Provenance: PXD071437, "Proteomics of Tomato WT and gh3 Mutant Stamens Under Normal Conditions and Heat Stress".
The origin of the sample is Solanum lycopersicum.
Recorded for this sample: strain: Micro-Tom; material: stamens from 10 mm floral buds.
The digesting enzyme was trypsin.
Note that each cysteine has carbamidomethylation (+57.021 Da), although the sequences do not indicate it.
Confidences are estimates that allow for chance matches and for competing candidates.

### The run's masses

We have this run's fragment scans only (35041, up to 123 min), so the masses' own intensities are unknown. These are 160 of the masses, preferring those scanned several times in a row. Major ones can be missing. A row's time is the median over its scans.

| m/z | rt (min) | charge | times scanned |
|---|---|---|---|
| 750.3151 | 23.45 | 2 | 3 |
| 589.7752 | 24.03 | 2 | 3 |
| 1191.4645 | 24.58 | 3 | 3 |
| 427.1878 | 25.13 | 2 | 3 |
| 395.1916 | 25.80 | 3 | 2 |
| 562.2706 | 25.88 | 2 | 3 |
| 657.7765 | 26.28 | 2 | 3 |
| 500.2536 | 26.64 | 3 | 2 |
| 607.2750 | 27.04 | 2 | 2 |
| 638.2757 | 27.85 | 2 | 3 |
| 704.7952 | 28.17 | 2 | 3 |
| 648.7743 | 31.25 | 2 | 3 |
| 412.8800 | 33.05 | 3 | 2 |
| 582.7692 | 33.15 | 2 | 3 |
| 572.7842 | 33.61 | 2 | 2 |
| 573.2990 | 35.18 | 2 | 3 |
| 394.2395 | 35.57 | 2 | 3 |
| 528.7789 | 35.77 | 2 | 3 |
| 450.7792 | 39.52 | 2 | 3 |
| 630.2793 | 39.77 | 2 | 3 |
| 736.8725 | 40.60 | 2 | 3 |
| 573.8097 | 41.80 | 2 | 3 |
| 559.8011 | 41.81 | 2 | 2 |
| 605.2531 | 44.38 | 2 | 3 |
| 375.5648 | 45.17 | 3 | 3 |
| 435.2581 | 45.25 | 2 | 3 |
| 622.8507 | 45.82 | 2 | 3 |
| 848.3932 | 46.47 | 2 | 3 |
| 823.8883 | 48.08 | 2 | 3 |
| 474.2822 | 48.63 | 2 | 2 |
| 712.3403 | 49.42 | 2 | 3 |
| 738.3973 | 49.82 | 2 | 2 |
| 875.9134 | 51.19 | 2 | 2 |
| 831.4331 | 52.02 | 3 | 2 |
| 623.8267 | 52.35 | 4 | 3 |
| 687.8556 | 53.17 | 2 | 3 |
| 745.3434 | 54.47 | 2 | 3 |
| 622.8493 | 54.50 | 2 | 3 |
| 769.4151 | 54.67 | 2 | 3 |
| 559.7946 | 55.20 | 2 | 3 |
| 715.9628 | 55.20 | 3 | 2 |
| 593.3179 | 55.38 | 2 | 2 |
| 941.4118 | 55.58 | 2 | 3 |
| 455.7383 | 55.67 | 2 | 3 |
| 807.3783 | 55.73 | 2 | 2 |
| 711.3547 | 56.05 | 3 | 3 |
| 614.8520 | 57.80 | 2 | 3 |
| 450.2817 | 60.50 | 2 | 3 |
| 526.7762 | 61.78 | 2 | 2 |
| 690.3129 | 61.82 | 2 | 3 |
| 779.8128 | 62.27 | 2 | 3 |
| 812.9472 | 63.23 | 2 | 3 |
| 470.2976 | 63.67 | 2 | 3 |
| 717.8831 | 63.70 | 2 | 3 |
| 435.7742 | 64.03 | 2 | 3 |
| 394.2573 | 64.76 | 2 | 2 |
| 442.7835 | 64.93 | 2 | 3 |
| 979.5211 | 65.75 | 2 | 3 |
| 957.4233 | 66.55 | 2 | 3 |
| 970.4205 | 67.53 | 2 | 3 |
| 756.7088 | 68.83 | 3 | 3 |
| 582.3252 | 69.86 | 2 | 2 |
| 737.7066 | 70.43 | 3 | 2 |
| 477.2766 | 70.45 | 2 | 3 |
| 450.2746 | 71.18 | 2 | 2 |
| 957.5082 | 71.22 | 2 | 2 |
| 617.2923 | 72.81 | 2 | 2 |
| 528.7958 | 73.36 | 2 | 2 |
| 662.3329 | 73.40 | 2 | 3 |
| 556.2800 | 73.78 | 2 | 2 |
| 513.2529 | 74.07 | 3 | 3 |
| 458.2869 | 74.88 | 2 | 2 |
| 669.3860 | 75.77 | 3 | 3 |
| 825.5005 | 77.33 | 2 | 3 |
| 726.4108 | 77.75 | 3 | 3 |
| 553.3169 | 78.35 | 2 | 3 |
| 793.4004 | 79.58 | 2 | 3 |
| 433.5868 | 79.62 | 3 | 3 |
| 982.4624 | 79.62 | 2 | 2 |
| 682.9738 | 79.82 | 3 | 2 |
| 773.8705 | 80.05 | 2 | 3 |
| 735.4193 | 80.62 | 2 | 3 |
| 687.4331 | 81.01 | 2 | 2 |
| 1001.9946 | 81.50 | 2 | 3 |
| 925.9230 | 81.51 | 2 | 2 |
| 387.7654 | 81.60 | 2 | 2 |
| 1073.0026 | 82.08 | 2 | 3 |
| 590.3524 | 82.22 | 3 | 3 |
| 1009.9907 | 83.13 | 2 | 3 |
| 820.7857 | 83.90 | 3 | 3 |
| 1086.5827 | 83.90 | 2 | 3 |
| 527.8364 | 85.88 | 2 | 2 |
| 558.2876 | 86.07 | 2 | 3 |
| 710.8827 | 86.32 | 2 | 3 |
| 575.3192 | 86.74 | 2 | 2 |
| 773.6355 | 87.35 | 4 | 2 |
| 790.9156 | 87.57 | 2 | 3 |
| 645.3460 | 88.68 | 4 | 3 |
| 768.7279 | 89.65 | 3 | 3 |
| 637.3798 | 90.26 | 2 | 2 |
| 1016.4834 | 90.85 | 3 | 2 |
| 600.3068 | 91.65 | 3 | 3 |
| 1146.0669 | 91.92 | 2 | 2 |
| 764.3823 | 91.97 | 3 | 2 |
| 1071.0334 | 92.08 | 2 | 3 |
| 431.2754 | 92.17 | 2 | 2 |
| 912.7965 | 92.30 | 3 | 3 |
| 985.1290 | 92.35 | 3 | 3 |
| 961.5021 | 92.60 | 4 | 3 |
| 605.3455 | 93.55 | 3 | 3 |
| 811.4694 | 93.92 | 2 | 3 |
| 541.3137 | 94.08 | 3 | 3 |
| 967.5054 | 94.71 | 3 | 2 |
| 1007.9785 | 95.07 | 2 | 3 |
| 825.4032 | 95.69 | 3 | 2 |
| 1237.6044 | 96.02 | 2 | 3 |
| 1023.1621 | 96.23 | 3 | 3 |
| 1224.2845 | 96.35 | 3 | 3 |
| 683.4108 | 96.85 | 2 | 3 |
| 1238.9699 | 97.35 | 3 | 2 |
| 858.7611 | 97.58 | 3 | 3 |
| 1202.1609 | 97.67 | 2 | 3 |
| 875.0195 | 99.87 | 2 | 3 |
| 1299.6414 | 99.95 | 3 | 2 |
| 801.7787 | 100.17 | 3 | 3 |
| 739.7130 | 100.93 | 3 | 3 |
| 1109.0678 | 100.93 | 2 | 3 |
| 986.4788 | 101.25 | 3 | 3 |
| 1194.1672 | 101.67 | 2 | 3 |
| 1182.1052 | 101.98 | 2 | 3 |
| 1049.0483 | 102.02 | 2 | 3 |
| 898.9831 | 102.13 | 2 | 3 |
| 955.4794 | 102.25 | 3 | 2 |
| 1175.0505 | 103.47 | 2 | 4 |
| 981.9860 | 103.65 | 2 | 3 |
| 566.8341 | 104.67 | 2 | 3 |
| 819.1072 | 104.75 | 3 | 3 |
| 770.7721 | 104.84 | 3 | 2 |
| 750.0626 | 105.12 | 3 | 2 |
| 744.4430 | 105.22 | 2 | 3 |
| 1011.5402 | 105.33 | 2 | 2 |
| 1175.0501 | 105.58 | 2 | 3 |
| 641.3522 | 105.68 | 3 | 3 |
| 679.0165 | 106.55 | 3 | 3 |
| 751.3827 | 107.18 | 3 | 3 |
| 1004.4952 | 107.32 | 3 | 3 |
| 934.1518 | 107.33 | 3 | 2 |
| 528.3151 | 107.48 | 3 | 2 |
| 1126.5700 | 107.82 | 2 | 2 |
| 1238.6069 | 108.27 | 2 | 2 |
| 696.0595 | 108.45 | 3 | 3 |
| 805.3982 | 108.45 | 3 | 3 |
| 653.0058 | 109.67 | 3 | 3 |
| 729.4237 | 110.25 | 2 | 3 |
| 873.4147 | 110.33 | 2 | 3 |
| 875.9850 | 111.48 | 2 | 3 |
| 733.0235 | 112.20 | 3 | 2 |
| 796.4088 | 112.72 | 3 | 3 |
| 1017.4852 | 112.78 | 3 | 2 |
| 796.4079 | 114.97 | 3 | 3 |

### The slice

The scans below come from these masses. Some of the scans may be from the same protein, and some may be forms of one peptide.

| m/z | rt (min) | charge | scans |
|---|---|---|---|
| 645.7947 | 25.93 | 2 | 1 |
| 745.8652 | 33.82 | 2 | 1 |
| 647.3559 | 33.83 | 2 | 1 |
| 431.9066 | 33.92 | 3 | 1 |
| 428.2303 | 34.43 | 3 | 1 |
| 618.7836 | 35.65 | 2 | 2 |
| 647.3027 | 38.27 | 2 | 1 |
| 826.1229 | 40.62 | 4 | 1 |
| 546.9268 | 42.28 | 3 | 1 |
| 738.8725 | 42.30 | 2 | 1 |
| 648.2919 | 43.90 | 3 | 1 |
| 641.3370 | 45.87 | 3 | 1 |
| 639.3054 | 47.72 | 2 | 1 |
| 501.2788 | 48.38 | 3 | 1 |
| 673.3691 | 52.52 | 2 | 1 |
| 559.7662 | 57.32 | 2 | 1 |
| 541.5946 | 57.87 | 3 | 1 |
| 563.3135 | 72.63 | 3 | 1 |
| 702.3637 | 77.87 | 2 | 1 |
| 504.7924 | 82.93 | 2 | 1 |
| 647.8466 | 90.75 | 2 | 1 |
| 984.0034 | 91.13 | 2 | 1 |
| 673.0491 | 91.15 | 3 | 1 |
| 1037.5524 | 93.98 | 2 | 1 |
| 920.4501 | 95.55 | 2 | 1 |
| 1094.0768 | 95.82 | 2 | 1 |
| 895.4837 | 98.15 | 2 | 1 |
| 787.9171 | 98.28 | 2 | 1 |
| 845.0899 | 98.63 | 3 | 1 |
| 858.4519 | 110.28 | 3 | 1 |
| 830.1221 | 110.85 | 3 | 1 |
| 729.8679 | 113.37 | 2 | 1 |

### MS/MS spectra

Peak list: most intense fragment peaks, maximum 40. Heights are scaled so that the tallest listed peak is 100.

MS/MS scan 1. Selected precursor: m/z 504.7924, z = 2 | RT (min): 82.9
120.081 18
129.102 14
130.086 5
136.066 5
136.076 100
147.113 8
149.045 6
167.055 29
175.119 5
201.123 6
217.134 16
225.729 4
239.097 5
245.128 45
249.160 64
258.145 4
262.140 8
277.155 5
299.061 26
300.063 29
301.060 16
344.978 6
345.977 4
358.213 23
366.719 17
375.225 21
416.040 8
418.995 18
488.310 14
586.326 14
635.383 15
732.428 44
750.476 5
Explained peaks:
y1 +K: 147.113
y2 +D: 262.140
y3 +L: 375.225
y4 +I: 488.310
y5 +F: 635.383
y6 +P: 732.428
y6²⁺: 366.719
b2 +YL: 277.155
y1-H2O: 129.102
y1-NH3: 130.086
a2: 249.160
internal PF-CO: 217.134
internal PF: 245.128
internal LPF: 358.213
internal PFILD: 586.326
immonium F: 120.081
immonium Y: 136.076
Hits:
  YLPFILDK 0.99
Protein: Cullin-associated NEDD8-dissociated protein 1 (A0A3Q7F9Q3)

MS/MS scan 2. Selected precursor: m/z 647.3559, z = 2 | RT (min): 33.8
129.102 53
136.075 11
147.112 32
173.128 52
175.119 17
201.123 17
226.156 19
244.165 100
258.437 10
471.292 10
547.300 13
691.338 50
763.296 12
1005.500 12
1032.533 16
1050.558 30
Explained peaks:
y1 +K: 147.112
y2 +P: 244.165
y9²⁺: 547.300
b2 +SL: 201.123
y1-H2O: 129.102
y2-H2O: 226.156
b9-H2O: 1032.533
a2: 173.128
internal KDKV: 471.292
immonium Y: 136.075
Hits:
  SLSEYKDKVPK 0.85
Protein: Heat shock 70 kDa protein, mitochondrial (LOC101267273, A0A3Q7ERM5)

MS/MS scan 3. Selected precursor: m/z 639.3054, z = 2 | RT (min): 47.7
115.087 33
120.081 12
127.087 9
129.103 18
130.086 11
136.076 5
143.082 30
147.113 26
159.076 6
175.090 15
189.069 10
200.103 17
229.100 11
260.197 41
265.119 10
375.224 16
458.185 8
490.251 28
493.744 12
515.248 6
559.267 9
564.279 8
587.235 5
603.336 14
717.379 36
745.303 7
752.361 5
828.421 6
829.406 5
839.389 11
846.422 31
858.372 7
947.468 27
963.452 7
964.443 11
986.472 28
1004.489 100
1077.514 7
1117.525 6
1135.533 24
Explained peaks:
y1 +K: 147.113
y2 +I: 260.197
y3 +D: 375.224
y4 +D: 490.251
y5 +I: 603.336
y6 +N: 717.379
y7 +E: 846.422
y8 +T: 947.468
y9 +G: 1004.489
y10 +M: 1135.533
b2 +AA: 143.082
y1-H2O: 129.103
y1-NH3: 130.086
y9-H2O: 986.472
y9-H2O²⁺: 493.744
y10-H2O: 1117.525
y10-H2O²⁺: 559.267
a2: 115.087
internal GT: 159.076
internal MG: 189.069
Hits:
  AAMGTENIDDIK 0.99
Protein: Heat shock 70 kDa protein, mitochondrial (LOC101267273, A0A3Q7ERM5)

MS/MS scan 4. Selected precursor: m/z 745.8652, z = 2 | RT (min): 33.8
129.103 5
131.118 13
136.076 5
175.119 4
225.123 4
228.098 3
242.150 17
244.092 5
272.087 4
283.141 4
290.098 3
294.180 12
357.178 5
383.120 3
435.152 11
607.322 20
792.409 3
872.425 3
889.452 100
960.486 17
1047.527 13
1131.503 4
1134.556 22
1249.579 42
Explained peaks:
y1 +R: 175.119
y5: 607.322
y7 +GQ: 792.409
y8 +P: 889.452
y9 +A: 960.486
y10 +S: 1047.527
y11 +S: 1134.556
y12 +D: 1249.579
b2 +LQ: 242.150
b3 +D: 357.178
y8-NH3: 872.425
b2-NH3: 225.123
internal QD: 244.092
internal DSS-H2O: 272.087
internal PGQ: 283.141
internal DSS: 290.098
immonium Y: 136.076
Hits:
  LQDSSAPGQPYATR 0.99
Protein: AIG1-type G domain-containing protein (LOC101258108, A0A3Q7FER0)

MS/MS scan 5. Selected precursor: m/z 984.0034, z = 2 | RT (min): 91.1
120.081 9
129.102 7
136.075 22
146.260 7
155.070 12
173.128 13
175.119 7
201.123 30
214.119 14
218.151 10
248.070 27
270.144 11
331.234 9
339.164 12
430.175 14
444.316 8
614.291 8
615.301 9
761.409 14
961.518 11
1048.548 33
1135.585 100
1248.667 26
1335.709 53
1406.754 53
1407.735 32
Explained peaks:
y2 +AK: 218.151
y3 +L: 331.234
y4 +L: 444.316
y7 +SDD: 761.409
y9 +SL: 961.518
y10 +S: 1048.548
y11 +S: 1135.585
y12 +L: 1248.667
y13 +S: 1335.709
y14 +A: 1406.754
b2 +TV: 201.123
y1-H2O: 129.102
b3-H2O: 270.144
b4-H2O: 430.175
b6-H2O: 614.291
a2: 173.128
internal SC: 248.070
Hits:
  TVSCIASLSSSLSDDLLAK 0.99
Protein: Cullin-associated NEDD8-dissociated protein 1 (A0A3Q7F9Q3)

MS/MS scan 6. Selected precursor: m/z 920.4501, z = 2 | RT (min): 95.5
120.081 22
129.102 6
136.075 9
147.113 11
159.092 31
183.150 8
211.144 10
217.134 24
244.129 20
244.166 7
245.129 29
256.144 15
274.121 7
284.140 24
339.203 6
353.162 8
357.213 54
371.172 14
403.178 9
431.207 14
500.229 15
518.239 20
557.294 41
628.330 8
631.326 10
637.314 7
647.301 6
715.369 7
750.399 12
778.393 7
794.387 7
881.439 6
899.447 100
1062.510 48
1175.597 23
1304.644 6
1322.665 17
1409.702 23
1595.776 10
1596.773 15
Explained peaks: -
Hits: unknown

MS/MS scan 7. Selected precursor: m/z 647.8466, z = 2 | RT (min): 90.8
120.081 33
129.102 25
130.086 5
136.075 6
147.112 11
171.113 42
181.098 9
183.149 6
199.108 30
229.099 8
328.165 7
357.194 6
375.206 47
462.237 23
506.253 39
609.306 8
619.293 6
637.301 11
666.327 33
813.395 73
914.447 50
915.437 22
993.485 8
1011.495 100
Explained peaks:
y1 +K: 147.112
y3 +PM: 375.206
y4 +S: 462.237
y5 +F: 609.306
y6 +G: 666.327
y7 +F: 813.395
y8 +T: 914.447
y9 +P: 1011.495
y9²⁺: 506.253
b2 +LG: 171.113
y1-H2O: 129.102
y1-NH3: 130.086
y3-H2O: 357.194
y9-H2O: 993.485
internal PT-H2O: 181.098
internal PT: 199.108
internal PM: 229.099
internal PTFGFS: 637.301
immonium F: 120.081
Hits:
  LGIPTFGFSPMK 0.99
Protein: Peptidase M20 dimerisation domain-containing protein (LOC101248259, A0A3Q7ISJ5)

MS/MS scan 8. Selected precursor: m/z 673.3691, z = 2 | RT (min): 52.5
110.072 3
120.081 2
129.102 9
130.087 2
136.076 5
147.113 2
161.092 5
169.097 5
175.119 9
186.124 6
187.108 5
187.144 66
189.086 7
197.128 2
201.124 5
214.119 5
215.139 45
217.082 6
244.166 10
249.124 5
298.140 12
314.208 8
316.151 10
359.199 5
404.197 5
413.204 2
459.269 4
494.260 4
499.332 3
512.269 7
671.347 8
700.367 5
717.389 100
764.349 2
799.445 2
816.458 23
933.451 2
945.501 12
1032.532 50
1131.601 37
Explained peaks:
y1 +R: 175.119
y7: 717.389
y7²⁺: 359.199
y8 +V: 816.458
y9 +E: 945.501
y10 +S: 1032.532
y11 +V: 1131.601
b2 +TI: 215.139
b3 +V: 314.208
y7-NH3: 700.367
b2-H2O: 197.128
b5-H2O: 512.269
a2: 187.144
internal VS-H2O: 169.097
internal VS: 187.108
internal SE-CO: 189.086
internal SI: 201.124
internal SE: 217.082
internal VSE-H2O: 298.140
internal VSE: 316.151
internal SEVP: 413.204
Hits:
  TIVSEVPSSSIAR 0.99
Protein: Cullin-associated NEDD8-dissociated protein 1 (A0A3Q7F9Q3)

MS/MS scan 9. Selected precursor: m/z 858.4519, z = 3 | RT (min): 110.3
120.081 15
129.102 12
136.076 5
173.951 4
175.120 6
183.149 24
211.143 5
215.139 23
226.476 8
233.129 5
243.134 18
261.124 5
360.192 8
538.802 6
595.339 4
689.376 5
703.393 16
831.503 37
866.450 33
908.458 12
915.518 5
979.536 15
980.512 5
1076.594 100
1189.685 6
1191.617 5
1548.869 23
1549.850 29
Explained peaks:
y1 +R: 175.120
y6: 703.393
y7 +Y: 866.450
y8 +I: 979.536
y9 +P: 1076.594
y9²⁺: 538.802
y10 +L: 1189.685
y10²⁺: 595.339
y13 +PYV: 1548.869
b2 +IE: 243.134
b21-NH3²⁺: 1191.617
a2: 215.139
internal LP-CO: 183.149
internal LP: 211.143
internal PY-CO: 233.129
internal PY: 261.124
internal PYV: 360.192
immonium F: 120.081
immonium Y: 136.076
Hits:
  IEGSTFDFKPYVLPIYNAIMVR 0.90
Protein: Cullin-associated NEDD8-dissociated protein 1 (A0A3Q7F9Q3)

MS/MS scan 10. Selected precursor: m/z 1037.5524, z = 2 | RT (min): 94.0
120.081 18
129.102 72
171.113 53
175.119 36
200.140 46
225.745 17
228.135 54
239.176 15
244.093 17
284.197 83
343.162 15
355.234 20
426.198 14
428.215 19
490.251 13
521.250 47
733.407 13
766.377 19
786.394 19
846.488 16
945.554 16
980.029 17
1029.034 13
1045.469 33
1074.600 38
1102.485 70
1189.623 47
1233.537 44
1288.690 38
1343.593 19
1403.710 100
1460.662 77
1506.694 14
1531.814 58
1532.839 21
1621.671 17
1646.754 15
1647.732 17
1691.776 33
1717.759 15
Explained peaks:
y1 +R: 175.119
y5: 521.250
y7 +LV: 733.407
y8 +L: 846.488
y9 +V: 945.554
y10 +E: 1074.600
y11 +D: 1189.623
y12 +V: 1288.690
y13 +D: 1403.710
y14 +K: 1531.814
y19²⁺: 980.029
b3 +DAG: 244.093
b4 +V: 343.162
b8: 786.394
prec-NH3²⁺: 1029.034
internal AGV: 228.135
Hits:
  DAGVSLKDVDEVLLVGGMTR 0.90
Protein: Heat shock 70 kDa protein, mitochondrial (LOC101267273, A0A3Q7ERM5)

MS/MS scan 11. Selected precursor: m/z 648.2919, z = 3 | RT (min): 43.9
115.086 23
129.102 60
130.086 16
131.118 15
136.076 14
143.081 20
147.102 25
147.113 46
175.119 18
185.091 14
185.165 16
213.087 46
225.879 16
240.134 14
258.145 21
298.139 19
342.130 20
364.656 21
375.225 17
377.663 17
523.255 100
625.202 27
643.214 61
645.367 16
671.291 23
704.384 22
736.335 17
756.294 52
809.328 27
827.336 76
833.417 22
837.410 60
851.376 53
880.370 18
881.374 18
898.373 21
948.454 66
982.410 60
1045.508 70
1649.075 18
Explained peaks:
y1 +K: 147.113
y3 +VE: 375.225
y6 +TEV: 704.384
y8 +DE: 948.454
y9 +P: 1045.508
y9²⁺: 523.255
b5: 643.214
b6 +I: 756.294
b7 +A: 827.336
b8 +A: 898.373
y1-H2O: 129.102
y1-NH3: 130.086
y2-H2O: 258.145
b5-H2O: 625.202
b7-H2O: 809.328
b8-H2O: 880.370
internal AA-CO: 115.086
internal AA: 143.081
internal PD-CO: 185.091
internal PD: 213.087
internal AAP: 240.134
internal PDE: 342.130
internal PDETEV: 671.291
b8-H2O M+1: 881.374
Hits:
  ESCHEIAAPDETEVVEK 0.99
Protein: AIG1-type G domain-containing protein (LOC101258108, A0A3Q7FER0)

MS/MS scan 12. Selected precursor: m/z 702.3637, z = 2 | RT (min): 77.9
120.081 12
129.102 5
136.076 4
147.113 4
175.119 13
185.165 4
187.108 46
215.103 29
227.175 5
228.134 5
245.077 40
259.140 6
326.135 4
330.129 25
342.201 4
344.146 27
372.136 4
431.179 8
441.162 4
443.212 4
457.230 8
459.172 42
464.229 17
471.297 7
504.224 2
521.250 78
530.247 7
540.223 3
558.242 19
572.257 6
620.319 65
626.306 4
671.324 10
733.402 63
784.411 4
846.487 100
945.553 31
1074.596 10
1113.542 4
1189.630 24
Against scan 10, the neutral mass is about 670.38 Da lighter. Recurring here: scan 10's y1, y5, y7, y8, y9, y10 and y11.
Explained peaks:
y1 +R: 175.119
y4 +GMT: 464.229
y5 +G: 521.250
y6 +V: 620.319
y7 +L: 733.402
y8 +L: 846.487
y9 +V: 945.553
y10 +E: 1074.596
y11 +D: 1189.630
b2 +DV: 215.103
b3 +D: 330.129
b4 +E: 459.172
b5 +V: 558.242
b6 +L: 671.324
b7 +L: 784.411
y2-NH3: 259.140
y5-NH3: 504.224
b4-H2O: 441.162
a2: 187.108
a4: 431.179
a5: 530.247
internal LL: 227.175
internal DE: 245.077
internal VDE-H2O: 326.135
internal EVL: 342.201
internal VDE: 344.146
internal VDEV: 443.212
internal DEVL: 457.230
Hits:
  DVDEVLLVGGMTR 0.99
Protein: Heat shock 70 kDa protein, mitochondrial (LOC101267273, A0A3Q7ERM5)

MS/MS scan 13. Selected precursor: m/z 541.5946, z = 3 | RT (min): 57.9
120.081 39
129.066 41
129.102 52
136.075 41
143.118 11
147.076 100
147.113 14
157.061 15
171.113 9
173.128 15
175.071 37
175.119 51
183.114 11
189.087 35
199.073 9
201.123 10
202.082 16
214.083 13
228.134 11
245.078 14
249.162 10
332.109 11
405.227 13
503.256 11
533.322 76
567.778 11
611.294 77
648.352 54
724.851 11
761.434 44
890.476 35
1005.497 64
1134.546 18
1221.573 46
Explained peaks:
y1 +R: 175.119
y3 +MV: 405.227
y4 +K: 533.322
y5 +D: 648.352
y6 +I: 761.434
y7 +E: 890.476
y8 +D: 1005.497
y8²⁺: 503.256
y9 +E: 1134.546
y9²⁺: 567.778
y10 +S: 1221.573
y10²⁺: 611.294
y13²⁺ +GGL: 724.851
b2 +SS: 175.071
b2-H2O: 157.061
b3-H2O: 214.083
a2: 147.076
internal GL-CO: 143.118
internal GL: 171.113
internal LS-CO: 173.128
internal LS-H2O: 183.114
internal LS: 201.123
internal SGG: 202.082
internal GGL: 228.134
internal ED: 245.078
internal SED: 332.109
Hits:
  SSGGLSEDEIDKMVR 0.99
Protein: Heat shock 70 kDa protein, mitochondrial (LOC101267273, A0A3Q7ERM5)

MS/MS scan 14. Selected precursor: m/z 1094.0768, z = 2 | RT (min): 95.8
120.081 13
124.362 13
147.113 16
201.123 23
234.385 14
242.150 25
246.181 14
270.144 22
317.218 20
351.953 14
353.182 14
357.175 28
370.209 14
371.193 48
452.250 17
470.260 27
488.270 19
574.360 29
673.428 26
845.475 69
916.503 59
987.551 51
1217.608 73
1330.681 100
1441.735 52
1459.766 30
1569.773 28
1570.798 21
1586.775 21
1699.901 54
Explained peaks:
y1 +K: 147.113
y2 +V: 246.181
y3 +A: 317.218
y6 +SGL: 574.360
y7 +V: 673.428
y9 +GD: 845.475
y10 +A: 916.503
y11 +A: 987.551
y13 +DD: 1217.608
y14 +L: 1330.681
y16 +QQ: 1586.775
y17 +L: 1699.901
b2 +LS: 201.123
b5 +STV: 488.270
y15-NH3: 1441.735
y16-NH3: 1569.773
b3-H2O: 270.144
b4-H2O: 371.193
b5-H2O: 470.260
internal LQ: 242.150
internal QLD: 357.175
internal LQQ: 370.209
Hits:
  LSSTVLQQLDDAAGDVSGLAVK 0.99
Protein: Cullin-associated NEDD8-dissociated protein 1 (A0A3Q7F9Q3)

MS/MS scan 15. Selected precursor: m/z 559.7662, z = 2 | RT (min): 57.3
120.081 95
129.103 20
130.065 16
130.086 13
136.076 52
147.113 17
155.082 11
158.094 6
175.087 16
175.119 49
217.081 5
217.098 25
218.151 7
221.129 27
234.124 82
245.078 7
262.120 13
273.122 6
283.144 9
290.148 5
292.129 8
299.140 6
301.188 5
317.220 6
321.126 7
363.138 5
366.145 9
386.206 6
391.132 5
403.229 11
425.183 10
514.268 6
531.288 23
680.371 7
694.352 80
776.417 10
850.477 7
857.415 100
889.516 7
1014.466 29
Explained peaks:
y1 +R: 175.119
y2 +D: 290.148
y3 +L: 403.229
y4 +Q: 531.288
y5 +Y: 694.352
y6 +Y: 857.415
b2 +NF: 262.120
b3 +Y: 425.183
y1-NH3: 158.094
y2-NH3: 273.122
y3-NH3: 386.206
y4-NH3: 514.268
a2: 234.124
internal YQ: 292.129
immonium F: 120.081
immonium Y: 136.076
Hits:
  NFYYQLDR 0.99
Protein: Uncharacterized protein (A0A3Q7IEL0)

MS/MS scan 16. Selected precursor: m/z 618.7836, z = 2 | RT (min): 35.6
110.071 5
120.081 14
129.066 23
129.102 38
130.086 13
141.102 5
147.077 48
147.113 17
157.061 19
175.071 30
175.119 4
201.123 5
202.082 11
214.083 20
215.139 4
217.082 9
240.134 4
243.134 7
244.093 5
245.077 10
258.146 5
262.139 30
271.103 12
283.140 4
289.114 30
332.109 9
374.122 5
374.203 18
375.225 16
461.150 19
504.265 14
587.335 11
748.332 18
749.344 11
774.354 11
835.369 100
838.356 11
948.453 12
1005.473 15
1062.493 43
Compared with scan 13, this peptide measures about 386.21 Da lighter. Recurring here: that scan's b2. Moved by the same mass: scan 13's y4 to 147.113 (y1 here), y5 to 262.139 (y2 here), y6 to 375.225 (y3 here), y7 to 504.265 (y4 here), y9 to 748.332 (y6 here).
Explained peaks:
y1 +K: 147.113
y2 +D: 262.139
y3 +I: 375.225
y4 +E: 504.265
y6 +ED: 748.332
y7 +S: 835.369
y8 +L: 948.453
y9 +G: 1005.473
y10 +G: 1062.493
b2 +SS: 175.071
b4 +GG: 289.114
y1-H2O: 129.102
y1-NH3: 130.086
b2-H2O: 157.061
b3-H2O: 214.083
b4-H2O: 271.103
a2: 147.077
internal LS: 201.123
internal SGG: 202.082
internal EI-CO: 215.139
internal SE: 217.082
internal GLS-H2O: 240.134
internal EI: 243.134
internal ED: 245.077
internal GLS: 258.146
internal SED: 332.109
internal EDE: 374.122
internal SEDE: 461.150
Hits:
  SSGGLSEDEIDK 0.99
Protein: Heat shock 70 kDa protein, mitochondrial (LOC101267273, A0A3Q7ERM5)

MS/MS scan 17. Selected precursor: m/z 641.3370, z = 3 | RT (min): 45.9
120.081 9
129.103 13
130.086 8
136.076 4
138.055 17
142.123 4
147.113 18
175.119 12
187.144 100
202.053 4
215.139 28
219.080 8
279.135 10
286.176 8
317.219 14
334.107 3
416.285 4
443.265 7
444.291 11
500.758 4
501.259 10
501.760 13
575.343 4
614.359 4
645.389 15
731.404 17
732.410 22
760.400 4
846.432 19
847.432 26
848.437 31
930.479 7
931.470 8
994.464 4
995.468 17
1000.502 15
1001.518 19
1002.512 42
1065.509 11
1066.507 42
Explained peaks:
y1 +K: 147.113
y3 +GI: 317.219
y4 +V: 416.285
y6 +TQ: 645.389
y9 +DNQ: 1002.512
y9²⁺: 501.760
b4: 443.265
y1-H2O: 129.103
y1-NH3: 130.086
b7-H2O: 760.400
immonium F: 120.081
Hits:
  KSQVFSTAADNQTQVGIK 0.90
Protein: Heat shock 70 kDa protein, mitochondrial (LOC101267273, A0A3Q7ERM5)

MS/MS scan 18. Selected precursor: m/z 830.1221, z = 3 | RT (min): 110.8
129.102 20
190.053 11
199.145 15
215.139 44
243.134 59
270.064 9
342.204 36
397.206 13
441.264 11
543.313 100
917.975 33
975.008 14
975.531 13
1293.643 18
Explained peaks:
y5: 543.313
y17²⁺: 917.975
b2 +EL: 243.134
b3 +V: 342.204
y1-H2O: 129.102
a2: 215.139
internal VV: 199.145
internal PGIE: 397.206
Hits:
  ELVVVLPDCLADHIGSLIPGIEK selected as M+1 0.60
Protein: Cullin-associated NEDD8-dissociated protein 1 (A0A3Q7F9Q3), if the peptide is right

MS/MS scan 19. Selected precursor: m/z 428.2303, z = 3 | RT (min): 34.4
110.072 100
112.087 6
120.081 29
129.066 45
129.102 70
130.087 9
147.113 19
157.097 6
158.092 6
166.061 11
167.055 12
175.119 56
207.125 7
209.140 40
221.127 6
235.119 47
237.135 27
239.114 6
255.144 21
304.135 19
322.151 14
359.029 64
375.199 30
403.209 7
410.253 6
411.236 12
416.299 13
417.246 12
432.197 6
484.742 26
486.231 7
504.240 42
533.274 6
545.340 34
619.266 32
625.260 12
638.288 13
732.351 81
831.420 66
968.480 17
Explained peaks:
y1 +K: 147.113
y3 +LR: 416.299
y4 +E: 545.340
b2 +HT: 239.114
b6: 625.260
y1-H2O: 129.102
y1-NH3: 130.087
immonium H: 110.072
immonium R-NH3: 112.087
Hits:
  HTVDDGLELRK 0.99
Protein: Cullin-associated NEDD8-dissociated protein 1 (A0A3Q7F9Q3)

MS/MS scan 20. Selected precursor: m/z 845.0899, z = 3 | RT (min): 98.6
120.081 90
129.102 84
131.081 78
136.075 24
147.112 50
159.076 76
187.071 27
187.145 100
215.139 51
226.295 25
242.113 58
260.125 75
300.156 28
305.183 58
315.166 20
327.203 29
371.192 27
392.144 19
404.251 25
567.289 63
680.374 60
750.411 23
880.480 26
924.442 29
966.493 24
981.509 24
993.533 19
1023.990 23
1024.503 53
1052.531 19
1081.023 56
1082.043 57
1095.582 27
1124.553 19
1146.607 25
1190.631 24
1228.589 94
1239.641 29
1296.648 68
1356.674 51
Explained peaks:
y1 +K: 147.112
y3 +GT: 305.183
y4 +V: 404.251
y7 +AFQ: 750.411
y9 +TD: 966.493
y11 +FD: 1228.589
y12 +K: 1356.674
y18²⁺: 1023.990
y19²⁺ +N: 1081.023
b2 +SA: 159.076
b3 +T: 260.125
y1-H2O: 129.102
b3-H2O: 242.113
a2: 131.081
internal DA: 187.071
internal TI-CO: 187.145
internal TI: 215.139
internal INS: 315.166
internal FDE: 392.144
immonium F: 120.081
Hits:
  SATINSIFDEVKFDTDAFQVGTK 0.99
Protein: AIG1-type G domain-containing protein (LOC101258108, A0A3Q7FER0)

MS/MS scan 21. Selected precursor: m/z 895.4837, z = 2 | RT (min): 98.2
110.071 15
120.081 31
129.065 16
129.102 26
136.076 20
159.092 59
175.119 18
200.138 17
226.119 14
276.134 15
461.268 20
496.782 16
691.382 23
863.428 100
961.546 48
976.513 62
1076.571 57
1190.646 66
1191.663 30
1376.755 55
Explained peaks:
y5: 461.268
y7 +VM: 691.382
y9 +GD: 863.428
y10 +L: 976.513
y12 +TL: 1190.646
y14 +SV: 1376.755
y1-H2O: 129.102
b3-H2O: 226.119
internal AG: 129.065
Hits:
  ATAGLSVTLLGDVMTGGVK 0.90
Protein: AIG1-type G domain-containing protein (LOC101258108, A0A3Q7FER0)

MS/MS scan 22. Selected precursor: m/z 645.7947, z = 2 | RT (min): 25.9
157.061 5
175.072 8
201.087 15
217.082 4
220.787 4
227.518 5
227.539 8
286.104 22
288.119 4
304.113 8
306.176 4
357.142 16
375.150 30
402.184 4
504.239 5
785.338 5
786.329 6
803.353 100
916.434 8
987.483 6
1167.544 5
Explained peaks:
y4: 504.239
y7 +PSD: 803.353
y7²⁺: 402.184
y8 +L: 916.434
y9 +A: 987.483
b2 +SS: 175.072
b3 +E: 304.113
b4 +A: 375.150
y7-H2O: 785.338
y7-NH3: 786.329
b2-H2O: 157.061
b3-H2O: 286.104
b4-H2O: 357.142
internal EA: 201.087
internal SE: 217.082
internal SEA: 288.119
Hits:
  SSEALPSDNNEK 0.90
Protein: AIG1-type G domain-containing protein (LOC101258108, A0A3Q7FER0)

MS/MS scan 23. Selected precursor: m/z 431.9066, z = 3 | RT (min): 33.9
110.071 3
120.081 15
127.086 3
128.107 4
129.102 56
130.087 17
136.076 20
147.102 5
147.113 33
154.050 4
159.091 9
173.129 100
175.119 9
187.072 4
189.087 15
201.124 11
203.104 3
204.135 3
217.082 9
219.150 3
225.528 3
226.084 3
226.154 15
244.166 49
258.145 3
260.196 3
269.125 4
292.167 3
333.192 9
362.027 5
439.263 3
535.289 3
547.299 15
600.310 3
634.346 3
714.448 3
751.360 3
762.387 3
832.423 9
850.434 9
The same neutral mass as scan 2, in a different charge state and at about the same time. Shared peaks include scan 2's b2, y1, y2 and y9²⁺.
Explained peaks:
y1 +K: 147.113
y2 +P: 244.166
y6: 714.448
y7²⁺ +Y: 439.263
y9²⁺ +SE: 547.299
b2 +SL: 201.124
y1-H2O: 129.102
y1-NH3: 130.087
y2-H2O: 226.154
a2: 173.129
internal SE-CO: 189.087
internal SE: 217.082
internal YK: 292.167
internal YKDK: 535.289
immonium Y: 136.076
Hits:
  SLSEYKDKVPK 0.85
Protein: Heat shock 70 kDa protein, mitochondrial (LOC101267273, A0A3Q7ERM5)

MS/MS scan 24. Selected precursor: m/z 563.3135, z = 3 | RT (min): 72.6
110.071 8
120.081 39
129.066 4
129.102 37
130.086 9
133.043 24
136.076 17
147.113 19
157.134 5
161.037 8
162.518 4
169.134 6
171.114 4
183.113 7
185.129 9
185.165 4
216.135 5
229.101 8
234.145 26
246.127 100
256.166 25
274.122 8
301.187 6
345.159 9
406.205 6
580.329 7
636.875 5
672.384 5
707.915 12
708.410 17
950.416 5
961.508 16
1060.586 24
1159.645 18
Explained peaks:
y1 +K: 147.113
y2 +S: 234.145
y8: 961.508
y9 +V: 1060.586
y10 +V: 1159.645
y10²⁺: 580.329
y11²⁺ +L: 636.875
y12²⁺ +A: 672.384
y13²⁺ +A: 707.915
b2 +CL: 274.122
b3 +A: 345.159
y1-H2O: 129.102
y1-NH3: 130.086
y2-H2O: 216.135
a1: 133.043
a2: 246.127
internal LA-CO: 157.134
internal LA: 185.129
internal LAA: 256.166
y13²⁺ M+1: 708.410
Hits:
  CLAALVVTRPEMLSK 0.99
Protein: Cullin-associated NEDD8-dissociated protein 1 (A0A3Q7F9Q3)

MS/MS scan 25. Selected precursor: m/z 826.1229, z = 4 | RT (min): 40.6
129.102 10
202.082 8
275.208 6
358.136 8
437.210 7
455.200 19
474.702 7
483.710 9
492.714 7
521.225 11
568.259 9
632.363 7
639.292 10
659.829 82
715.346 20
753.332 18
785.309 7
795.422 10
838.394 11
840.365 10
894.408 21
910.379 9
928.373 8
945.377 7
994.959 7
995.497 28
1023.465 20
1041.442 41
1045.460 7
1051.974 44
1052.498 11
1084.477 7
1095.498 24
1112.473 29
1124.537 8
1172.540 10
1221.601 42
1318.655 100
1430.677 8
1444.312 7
Explained peaks:
y2 +KK: 275.208
y5 +EEV: 632.363
y6 +Y: 795.422
y8 +AE: 995.497
y9 +E: 1124.537
y10 +P: 1221.601
y11 +P: 1318.655
y11²⁺: 659.829
y15²⁺: 838.394
y19²⁺: 994.959
y20²⁺ +G: 1023.465
y21²⁺ +G: 1051.974
y22²⁺ +S: 1095.498
b4: 437.210
b5 +M: 568.259
b6 +A: 639.292
b8 +GG: 753.332
b9 +S: 840.365
b11²⁺ +SG: 492.714
b12 +G: 1041.442
b12²⁺: 521.225
b13 +A: 1112.473
b23²⁺: 928.373
y1-H2O: 129.102
y12-NH3²⁺: 715.346
b10-H2O²⁺: 455.200
b11-H2O²⁺: 483.710
a13: 1084.477
internal GGS: 202.082
internal QGGD: 358.136
Hits:
  IGEHMAGGSSGGASGGGGAQGGDQPPEAEYEEVKK 0.99
Protein: Heat shock 70 kDa protein, mitochondrial (LOC101267273, A0A3Q7ERM5)

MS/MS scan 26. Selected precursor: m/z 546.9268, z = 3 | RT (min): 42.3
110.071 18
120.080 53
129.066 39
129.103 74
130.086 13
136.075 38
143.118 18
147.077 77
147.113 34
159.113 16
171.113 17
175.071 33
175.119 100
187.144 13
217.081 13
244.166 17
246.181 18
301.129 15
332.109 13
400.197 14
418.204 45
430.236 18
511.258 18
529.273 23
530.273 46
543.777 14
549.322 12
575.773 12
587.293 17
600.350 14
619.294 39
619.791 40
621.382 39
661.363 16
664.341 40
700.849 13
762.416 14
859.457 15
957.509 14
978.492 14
Against scan 13, this peptide measures about 16.00 Da heavier. Recurring here: that scan's b2 and y1. Shifted by that mass, divided by the ion's charge: scan 13's y4 to 549.322, y5 to 664.341, y8²⁺ to 511.258, y9²⁺ to 575.773, y10²⁺ to 619.294.
Explained peaks:
y1 +R: 175.119
y4 +KM[Oxidation]V: 549.322
y5 +D: 664.341
y8²⁺ +DEI: 511.258
y9²⁺ +E: 575.773
y10²⁺ +S: 619.294
b2 +SS: 175.071
y5-CH4SO: 600.350
y9-CH4SO²⁺: 543.777
y10-CH4SO²⁺: 587.293
a2: 147.077
internal SED: 332.109
y10²⁺ M+1: 619.791
Hits:
  SSGGLSEDEIDKM[Oxidation]VR 0.99
Protein: Heat shock 70 kDa protein, mitochondrial (LOC101267273, A0A3Q7ERM5)

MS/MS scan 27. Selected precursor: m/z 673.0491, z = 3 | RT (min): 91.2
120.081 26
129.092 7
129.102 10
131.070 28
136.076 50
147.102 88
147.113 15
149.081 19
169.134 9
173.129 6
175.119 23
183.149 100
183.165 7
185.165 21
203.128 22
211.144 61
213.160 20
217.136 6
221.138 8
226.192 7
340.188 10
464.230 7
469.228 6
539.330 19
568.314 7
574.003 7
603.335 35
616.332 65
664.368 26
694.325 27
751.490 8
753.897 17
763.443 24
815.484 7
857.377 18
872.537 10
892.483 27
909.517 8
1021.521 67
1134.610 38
Explained peaks: -
Hits: unassigned

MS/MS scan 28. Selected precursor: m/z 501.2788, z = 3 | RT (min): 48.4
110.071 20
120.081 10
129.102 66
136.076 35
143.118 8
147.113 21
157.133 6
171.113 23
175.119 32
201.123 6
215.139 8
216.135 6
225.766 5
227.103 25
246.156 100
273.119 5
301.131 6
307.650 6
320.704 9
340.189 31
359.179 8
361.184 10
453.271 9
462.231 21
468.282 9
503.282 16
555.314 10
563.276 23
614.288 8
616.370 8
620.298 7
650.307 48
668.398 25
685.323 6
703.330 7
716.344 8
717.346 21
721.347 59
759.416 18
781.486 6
Explained peaks:
y1 +R: 175.119
y2 +A: 246.156
y3 +D: 361.184
y4 +T: 462.231
y5 +T: 563.276
y6 +S: 650.307
y7 +A: 721.347
b2 +LS: 201.123
b5 +KPE: 555.314
b6 +I: 668.398
b7 +L: 781.486
y7-H2O: 703.330
internal SK: 216.135
internal PE: 227.103
internal PEI: 340.189
internal PEIL: 453.271
internal KPEI: 468.282
Hits:
  LSKPEILASTTDAR 0.99
Protein: Peptidase M20 dimerisation domain-containing protein (LOC101248259, A0A3Q7ISJ5)

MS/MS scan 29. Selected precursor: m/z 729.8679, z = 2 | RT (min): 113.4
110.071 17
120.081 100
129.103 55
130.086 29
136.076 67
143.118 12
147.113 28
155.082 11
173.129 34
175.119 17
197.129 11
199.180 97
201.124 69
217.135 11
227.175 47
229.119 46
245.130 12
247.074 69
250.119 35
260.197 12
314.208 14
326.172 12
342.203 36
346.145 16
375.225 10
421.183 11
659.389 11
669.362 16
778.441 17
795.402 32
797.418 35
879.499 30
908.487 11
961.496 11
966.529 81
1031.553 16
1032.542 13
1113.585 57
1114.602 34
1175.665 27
Explained peaks:
y1 +R: 175.119
y6: 778.441
y7 +T: 879.499
y8 +S: 966.529
y9 +F: 1113.585
b2 +MD: 247.074
b3 +V: 346.145
immonium F: 120.081
Hits:
  MDVFSTFTELLR 0.95
Protein: Cullin-associated NEDD8-dissociated protein 1 (A0A3Q7F9Q3)

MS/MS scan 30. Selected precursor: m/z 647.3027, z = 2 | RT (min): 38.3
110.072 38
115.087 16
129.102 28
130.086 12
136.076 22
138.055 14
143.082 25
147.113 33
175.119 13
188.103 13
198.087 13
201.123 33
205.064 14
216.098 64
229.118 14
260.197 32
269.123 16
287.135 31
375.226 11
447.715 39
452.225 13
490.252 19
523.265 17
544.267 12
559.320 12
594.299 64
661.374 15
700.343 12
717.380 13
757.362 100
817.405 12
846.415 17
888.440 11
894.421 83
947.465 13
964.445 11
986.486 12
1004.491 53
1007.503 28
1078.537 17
Relative to scan 3, this peptide measures about 15.99 Da heavier. The peaks in common include that scan's y1, y2, y3, y4, y6, y7, y8 and y9.
Explained peaks:
y1 +K: 147.113
y2 +I: 260.197
y3 +D: 375.226
y4 +D: 490.252
y6 +NI: 717.380
y7 +E: 846.415
y8 +T: 947.465
y9 +G: 1004.491
b2 +AA: 143.082
y1-H2O: 129.102
y1-NH3: 130.086
y9-H2O: 986.486
a2: 115.087
Hits:
  AAM[Oxidation]GTENIDDIK 0.99
Protein: Heat shock 70 kDa protein, mitochondrial (LOC101267273, A0A3Q7ERM5)

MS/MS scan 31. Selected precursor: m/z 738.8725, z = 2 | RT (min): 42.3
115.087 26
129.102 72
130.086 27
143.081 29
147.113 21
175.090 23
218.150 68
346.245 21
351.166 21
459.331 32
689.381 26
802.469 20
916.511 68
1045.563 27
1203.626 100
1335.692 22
Against scan 3, this peptide measures about 199.13 Da heavier. Recurring here: scan 3's b2 and y1. Shifted by that mass: that scan's y2 to 459.331 (y4 here), y4 to 689.381 (y6 here), y5 to 802.469 (y7 here), y6 to 916.511 (y8 here), y7 to 1045.563 (y9 here).
Explained peaks:
y1 +K: 147.113
y2 +A: 218.150
y3 +K: 346.245
y4 +I: 459.331
y6 +DD: 689.381
y7 +I: 802.469
y8 +N: 916.511
y9 +E: 1045.563
y11 +GT: 1203.626
b2 +AA: 143.081
y1-H2O: 129.102
y1-NH3: 130.086
a2: 115.087
Hits:
  AAMGTENIDDIKAK 0.99
Protein: Heat shock 70 kDa protein, mitochondrial (LOC101267273, A0A3Q7ERM5)

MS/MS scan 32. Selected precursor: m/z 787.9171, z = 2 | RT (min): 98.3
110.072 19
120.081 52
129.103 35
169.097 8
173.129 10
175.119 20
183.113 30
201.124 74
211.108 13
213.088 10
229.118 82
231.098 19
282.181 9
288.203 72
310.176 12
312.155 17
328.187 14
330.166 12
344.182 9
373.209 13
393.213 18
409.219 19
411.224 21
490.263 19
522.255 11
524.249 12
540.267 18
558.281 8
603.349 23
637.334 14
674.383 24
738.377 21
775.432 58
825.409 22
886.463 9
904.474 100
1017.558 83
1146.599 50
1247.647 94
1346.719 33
Explained peaks:
y1 +R: 175.119
y2 +L: 288.203
y4 +SD: 490.263
y5 +I: 603.349
y6 +A: 674.383
y7 +T: 775.432
y8 +E: 904.474
y9 +I: 1017.558
y10 +E: 1146.599
y11 +T: 1247.647
y12 +V: 1346.719
b2 +EV: 229.118
b3 +V: 328.187
b5 +TE: 558.281
y8-H2O: 886.463
b2-H2O: 211.108
b3-H2O: 310.176
b4-H2O: 411.224
b5-H2O: 540.267
a2: 201.124
internal TE-H2O: 213.088
internal TE: 231.098
internal VTE-H2O: 312.155
internal VTE: 330.166
internal TEI: 344.182
internal TAIS: 373.209
Hits:
  EVVTEIETAISDLR 0.99
Protein: Heat shock 70 kDa protein, mitochondrial (LOC101267273, A0A3Q7ERM5)
Another precursor seems to contribute: FKGPNIPDLYLSHNSLTGHVPASLGDLNFSTLDFSR (5+), giving y3 409.219, y4 524.249, y5 637.334, y6 738.377, y7 825.409

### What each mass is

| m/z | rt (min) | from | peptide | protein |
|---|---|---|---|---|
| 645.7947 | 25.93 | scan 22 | SSEALPSDNNEK | AIG1-type G domain-containing protein (A0A3Q7FER0) |
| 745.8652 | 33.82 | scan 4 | LQDSSAPGQPYATR | AIG1-type G domain-containing protein (A0A3Q7FER0) |
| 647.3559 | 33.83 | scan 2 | SLSEYKDKVPK | Heat shock 70 kDa protein, mitochondrial (A0A3Q7ERM5) |
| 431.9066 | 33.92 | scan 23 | SLSEYKDKVPK | Heat shock 70 kDa protein, mitochondrial (A0A3Q7ERM5) |
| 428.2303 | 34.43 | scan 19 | HTVDDGLELRK | Cullin-associated NEDD8-dissociated protein 1 (A0A3Q7F9Q3) |
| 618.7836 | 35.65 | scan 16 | SSGGLSEDEIDK | Heat shock 70 kDa protein, mitochondrial (A0A3Q7ERM5) |
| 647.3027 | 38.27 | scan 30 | AAM[Oxidation]GTENIDDIK | Heat shock 70 kDa protein, mitochondrial (A0A3Q7ERM5) |
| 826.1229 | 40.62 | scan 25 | IGEHMAGGSSGGASGGGGAQGGDQPPEAEYEEVKK | Heat shock 70 kDa protein, mitochondrial (A0A3Q7ERM5) |
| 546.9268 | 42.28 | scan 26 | SSGGLSEDEIDKM[Oxidation]VR | Heat shock 70 kDa protein, mitochondrial (A0A3Q7ERM5) |
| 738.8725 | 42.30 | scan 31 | AAMGTENIDDIKAK | Heat shock 70 kDa protein, mitochondrial (A0A3Q7ERM5) |
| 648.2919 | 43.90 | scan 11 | ESCHEIAAPDETEVVEK | AIG1-type G domain-containing protein (A0A3Q7FER0) |
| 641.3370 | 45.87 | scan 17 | KSQVFSTAADNQTQVGIK | Heat shock 70 kDa protein, mitochondrial (A0A3Q7ERM5) |
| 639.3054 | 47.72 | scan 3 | AAMGTENIDDIK | Heat shock 70 kDa protein, mitochondrial (A0A3Q7ERM5) |
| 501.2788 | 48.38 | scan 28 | LSKPEILASTTDAR | Peptidase M20 dimerisation domain-containing protein (A0A3Q7ISJ5) |
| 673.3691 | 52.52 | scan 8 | TIVSEVPSSSIAR | Cullin-associated NEDD8-dissociated protein 1 (A0A3Q7F9Q3) |
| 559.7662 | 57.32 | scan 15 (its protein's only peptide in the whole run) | NFYYQLDR | Uncharacterized protein (A0A3Q7IEL0) (rests on one peptide) |
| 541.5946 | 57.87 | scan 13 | SSGGLSEDEIDKMVR | Heat shock 70 kDa protein, mitochondrial (A0A3Q7ERM5) |
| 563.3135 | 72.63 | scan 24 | CLAALVVTRPEMLSK | Cullin-associated NEDD8-dissociated protein 1 (A0A3Q7F9Q3) |
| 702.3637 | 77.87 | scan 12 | DVDEVLLVGGMTR | Heat shock 70 kDa protein, mitochondrial (A0A3Q7ERM5) |
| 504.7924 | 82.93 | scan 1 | YLPFILDK | Cullin-associated NEDD8-dissociated protein 1 (A0A3Q7F9Q3) |
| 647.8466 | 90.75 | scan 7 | LGIPTFGFSPMK | Peptidase M20 dimerisation domain-containing protein (A0A3Q7ISJ5) |
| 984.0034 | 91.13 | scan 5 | TVSCIASLSSSLSDDLLAK | Cullin-associated NEDD8-dissociated protein 1 (A0A3Q7F9Q3) |
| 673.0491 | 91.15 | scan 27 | unlabelled | - |
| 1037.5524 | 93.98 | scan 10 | DAGVSLKDVDEVLLVGGMTR | Heat shock 70 kDa protein, mitochondrial (A0A3Q7ERM5) |
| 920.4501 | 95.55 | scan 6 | unlabelled | - |
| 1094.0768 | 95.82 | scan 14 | LSSTVLQQLDDAAGDVSGLAVK | Cullin-associated NEDD8-dissociated protein 1 (A0A3Q7F9Q3) |
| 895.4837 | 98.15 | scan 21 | ATAGLSVTLLGDVMTGGVK | AIG1-type G domain-containing protein (A0A3Q7FER0) |
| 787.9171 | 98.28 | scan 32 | EVVTEIETAISDLR | Heat shock 70 kDa protein, mitochondrial (A0A3Q7ERM5) |
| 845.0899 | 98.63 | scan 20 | SATINSIFDEVKFDTDAFQVGTK | AIG1-type G domain-containing protein (A0A3Q7FER0) |
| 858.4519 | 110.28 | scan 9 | IEGSTFDFKPYVLPIYNAIMVR | Cullin-associated NEDD8-dissociated protein 1 (A0A3Q7F9Q3) |
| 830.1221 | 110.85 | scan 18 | ELVVVLPDCLADHIGSLIPGIEK selected as M+1 (uncertain) | Cullin-associated NEDD8-dissociated protein 1 (A0A3Q7F9Q3), if the peptide is right |
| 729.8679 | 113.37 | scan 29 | MDVFSTFTELLR | Cullin-associated NEDD8-dissociated protein 1 (A0A3Q7F9Q3) |

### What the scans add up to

- Scans 1, 5, 8, 9, 14, 19, 24 and 29: 8 peptides of Cullin-associated NEDD8-dissociated protein 1 (A0A3Q7F9Q3). These scans cover residues 47-68, 110-122, 190-208, 380-394, 416-427, 574-595, 899-906 and 1084-1094 of its 1229 residues. Scan 18 may belong here too.
- Scans 2, 3, 10, 12, 13, 16, 17, 23, 25, 26, 30, 31 and 32: 10 peptides of Heat shock 70 kDa protein, mitochondrial (LOC101267273, A0A3Q7ERM5). These scans cover residues 375-394, 471-488, 552-566, 598-636 and 647-681 of its 681 residues.
- Scans 4, 11, 20, 21 and 22: 5 peptides of AIG1-type G domain-containing protein (LOC101258108, A0A3Q7FER0). These scans cover residues 132-148, 530-541, 746-768, 951-964 and 1221-1239 of its 1366 residues.
- Scans 7 and 28: 2 peptides of Peptidase M20 dimerisation domain-containing protein (LOC101248259, A0A3Q7ISJ5). These scans cover residues 372-385 and 390-401 of its 447 residues.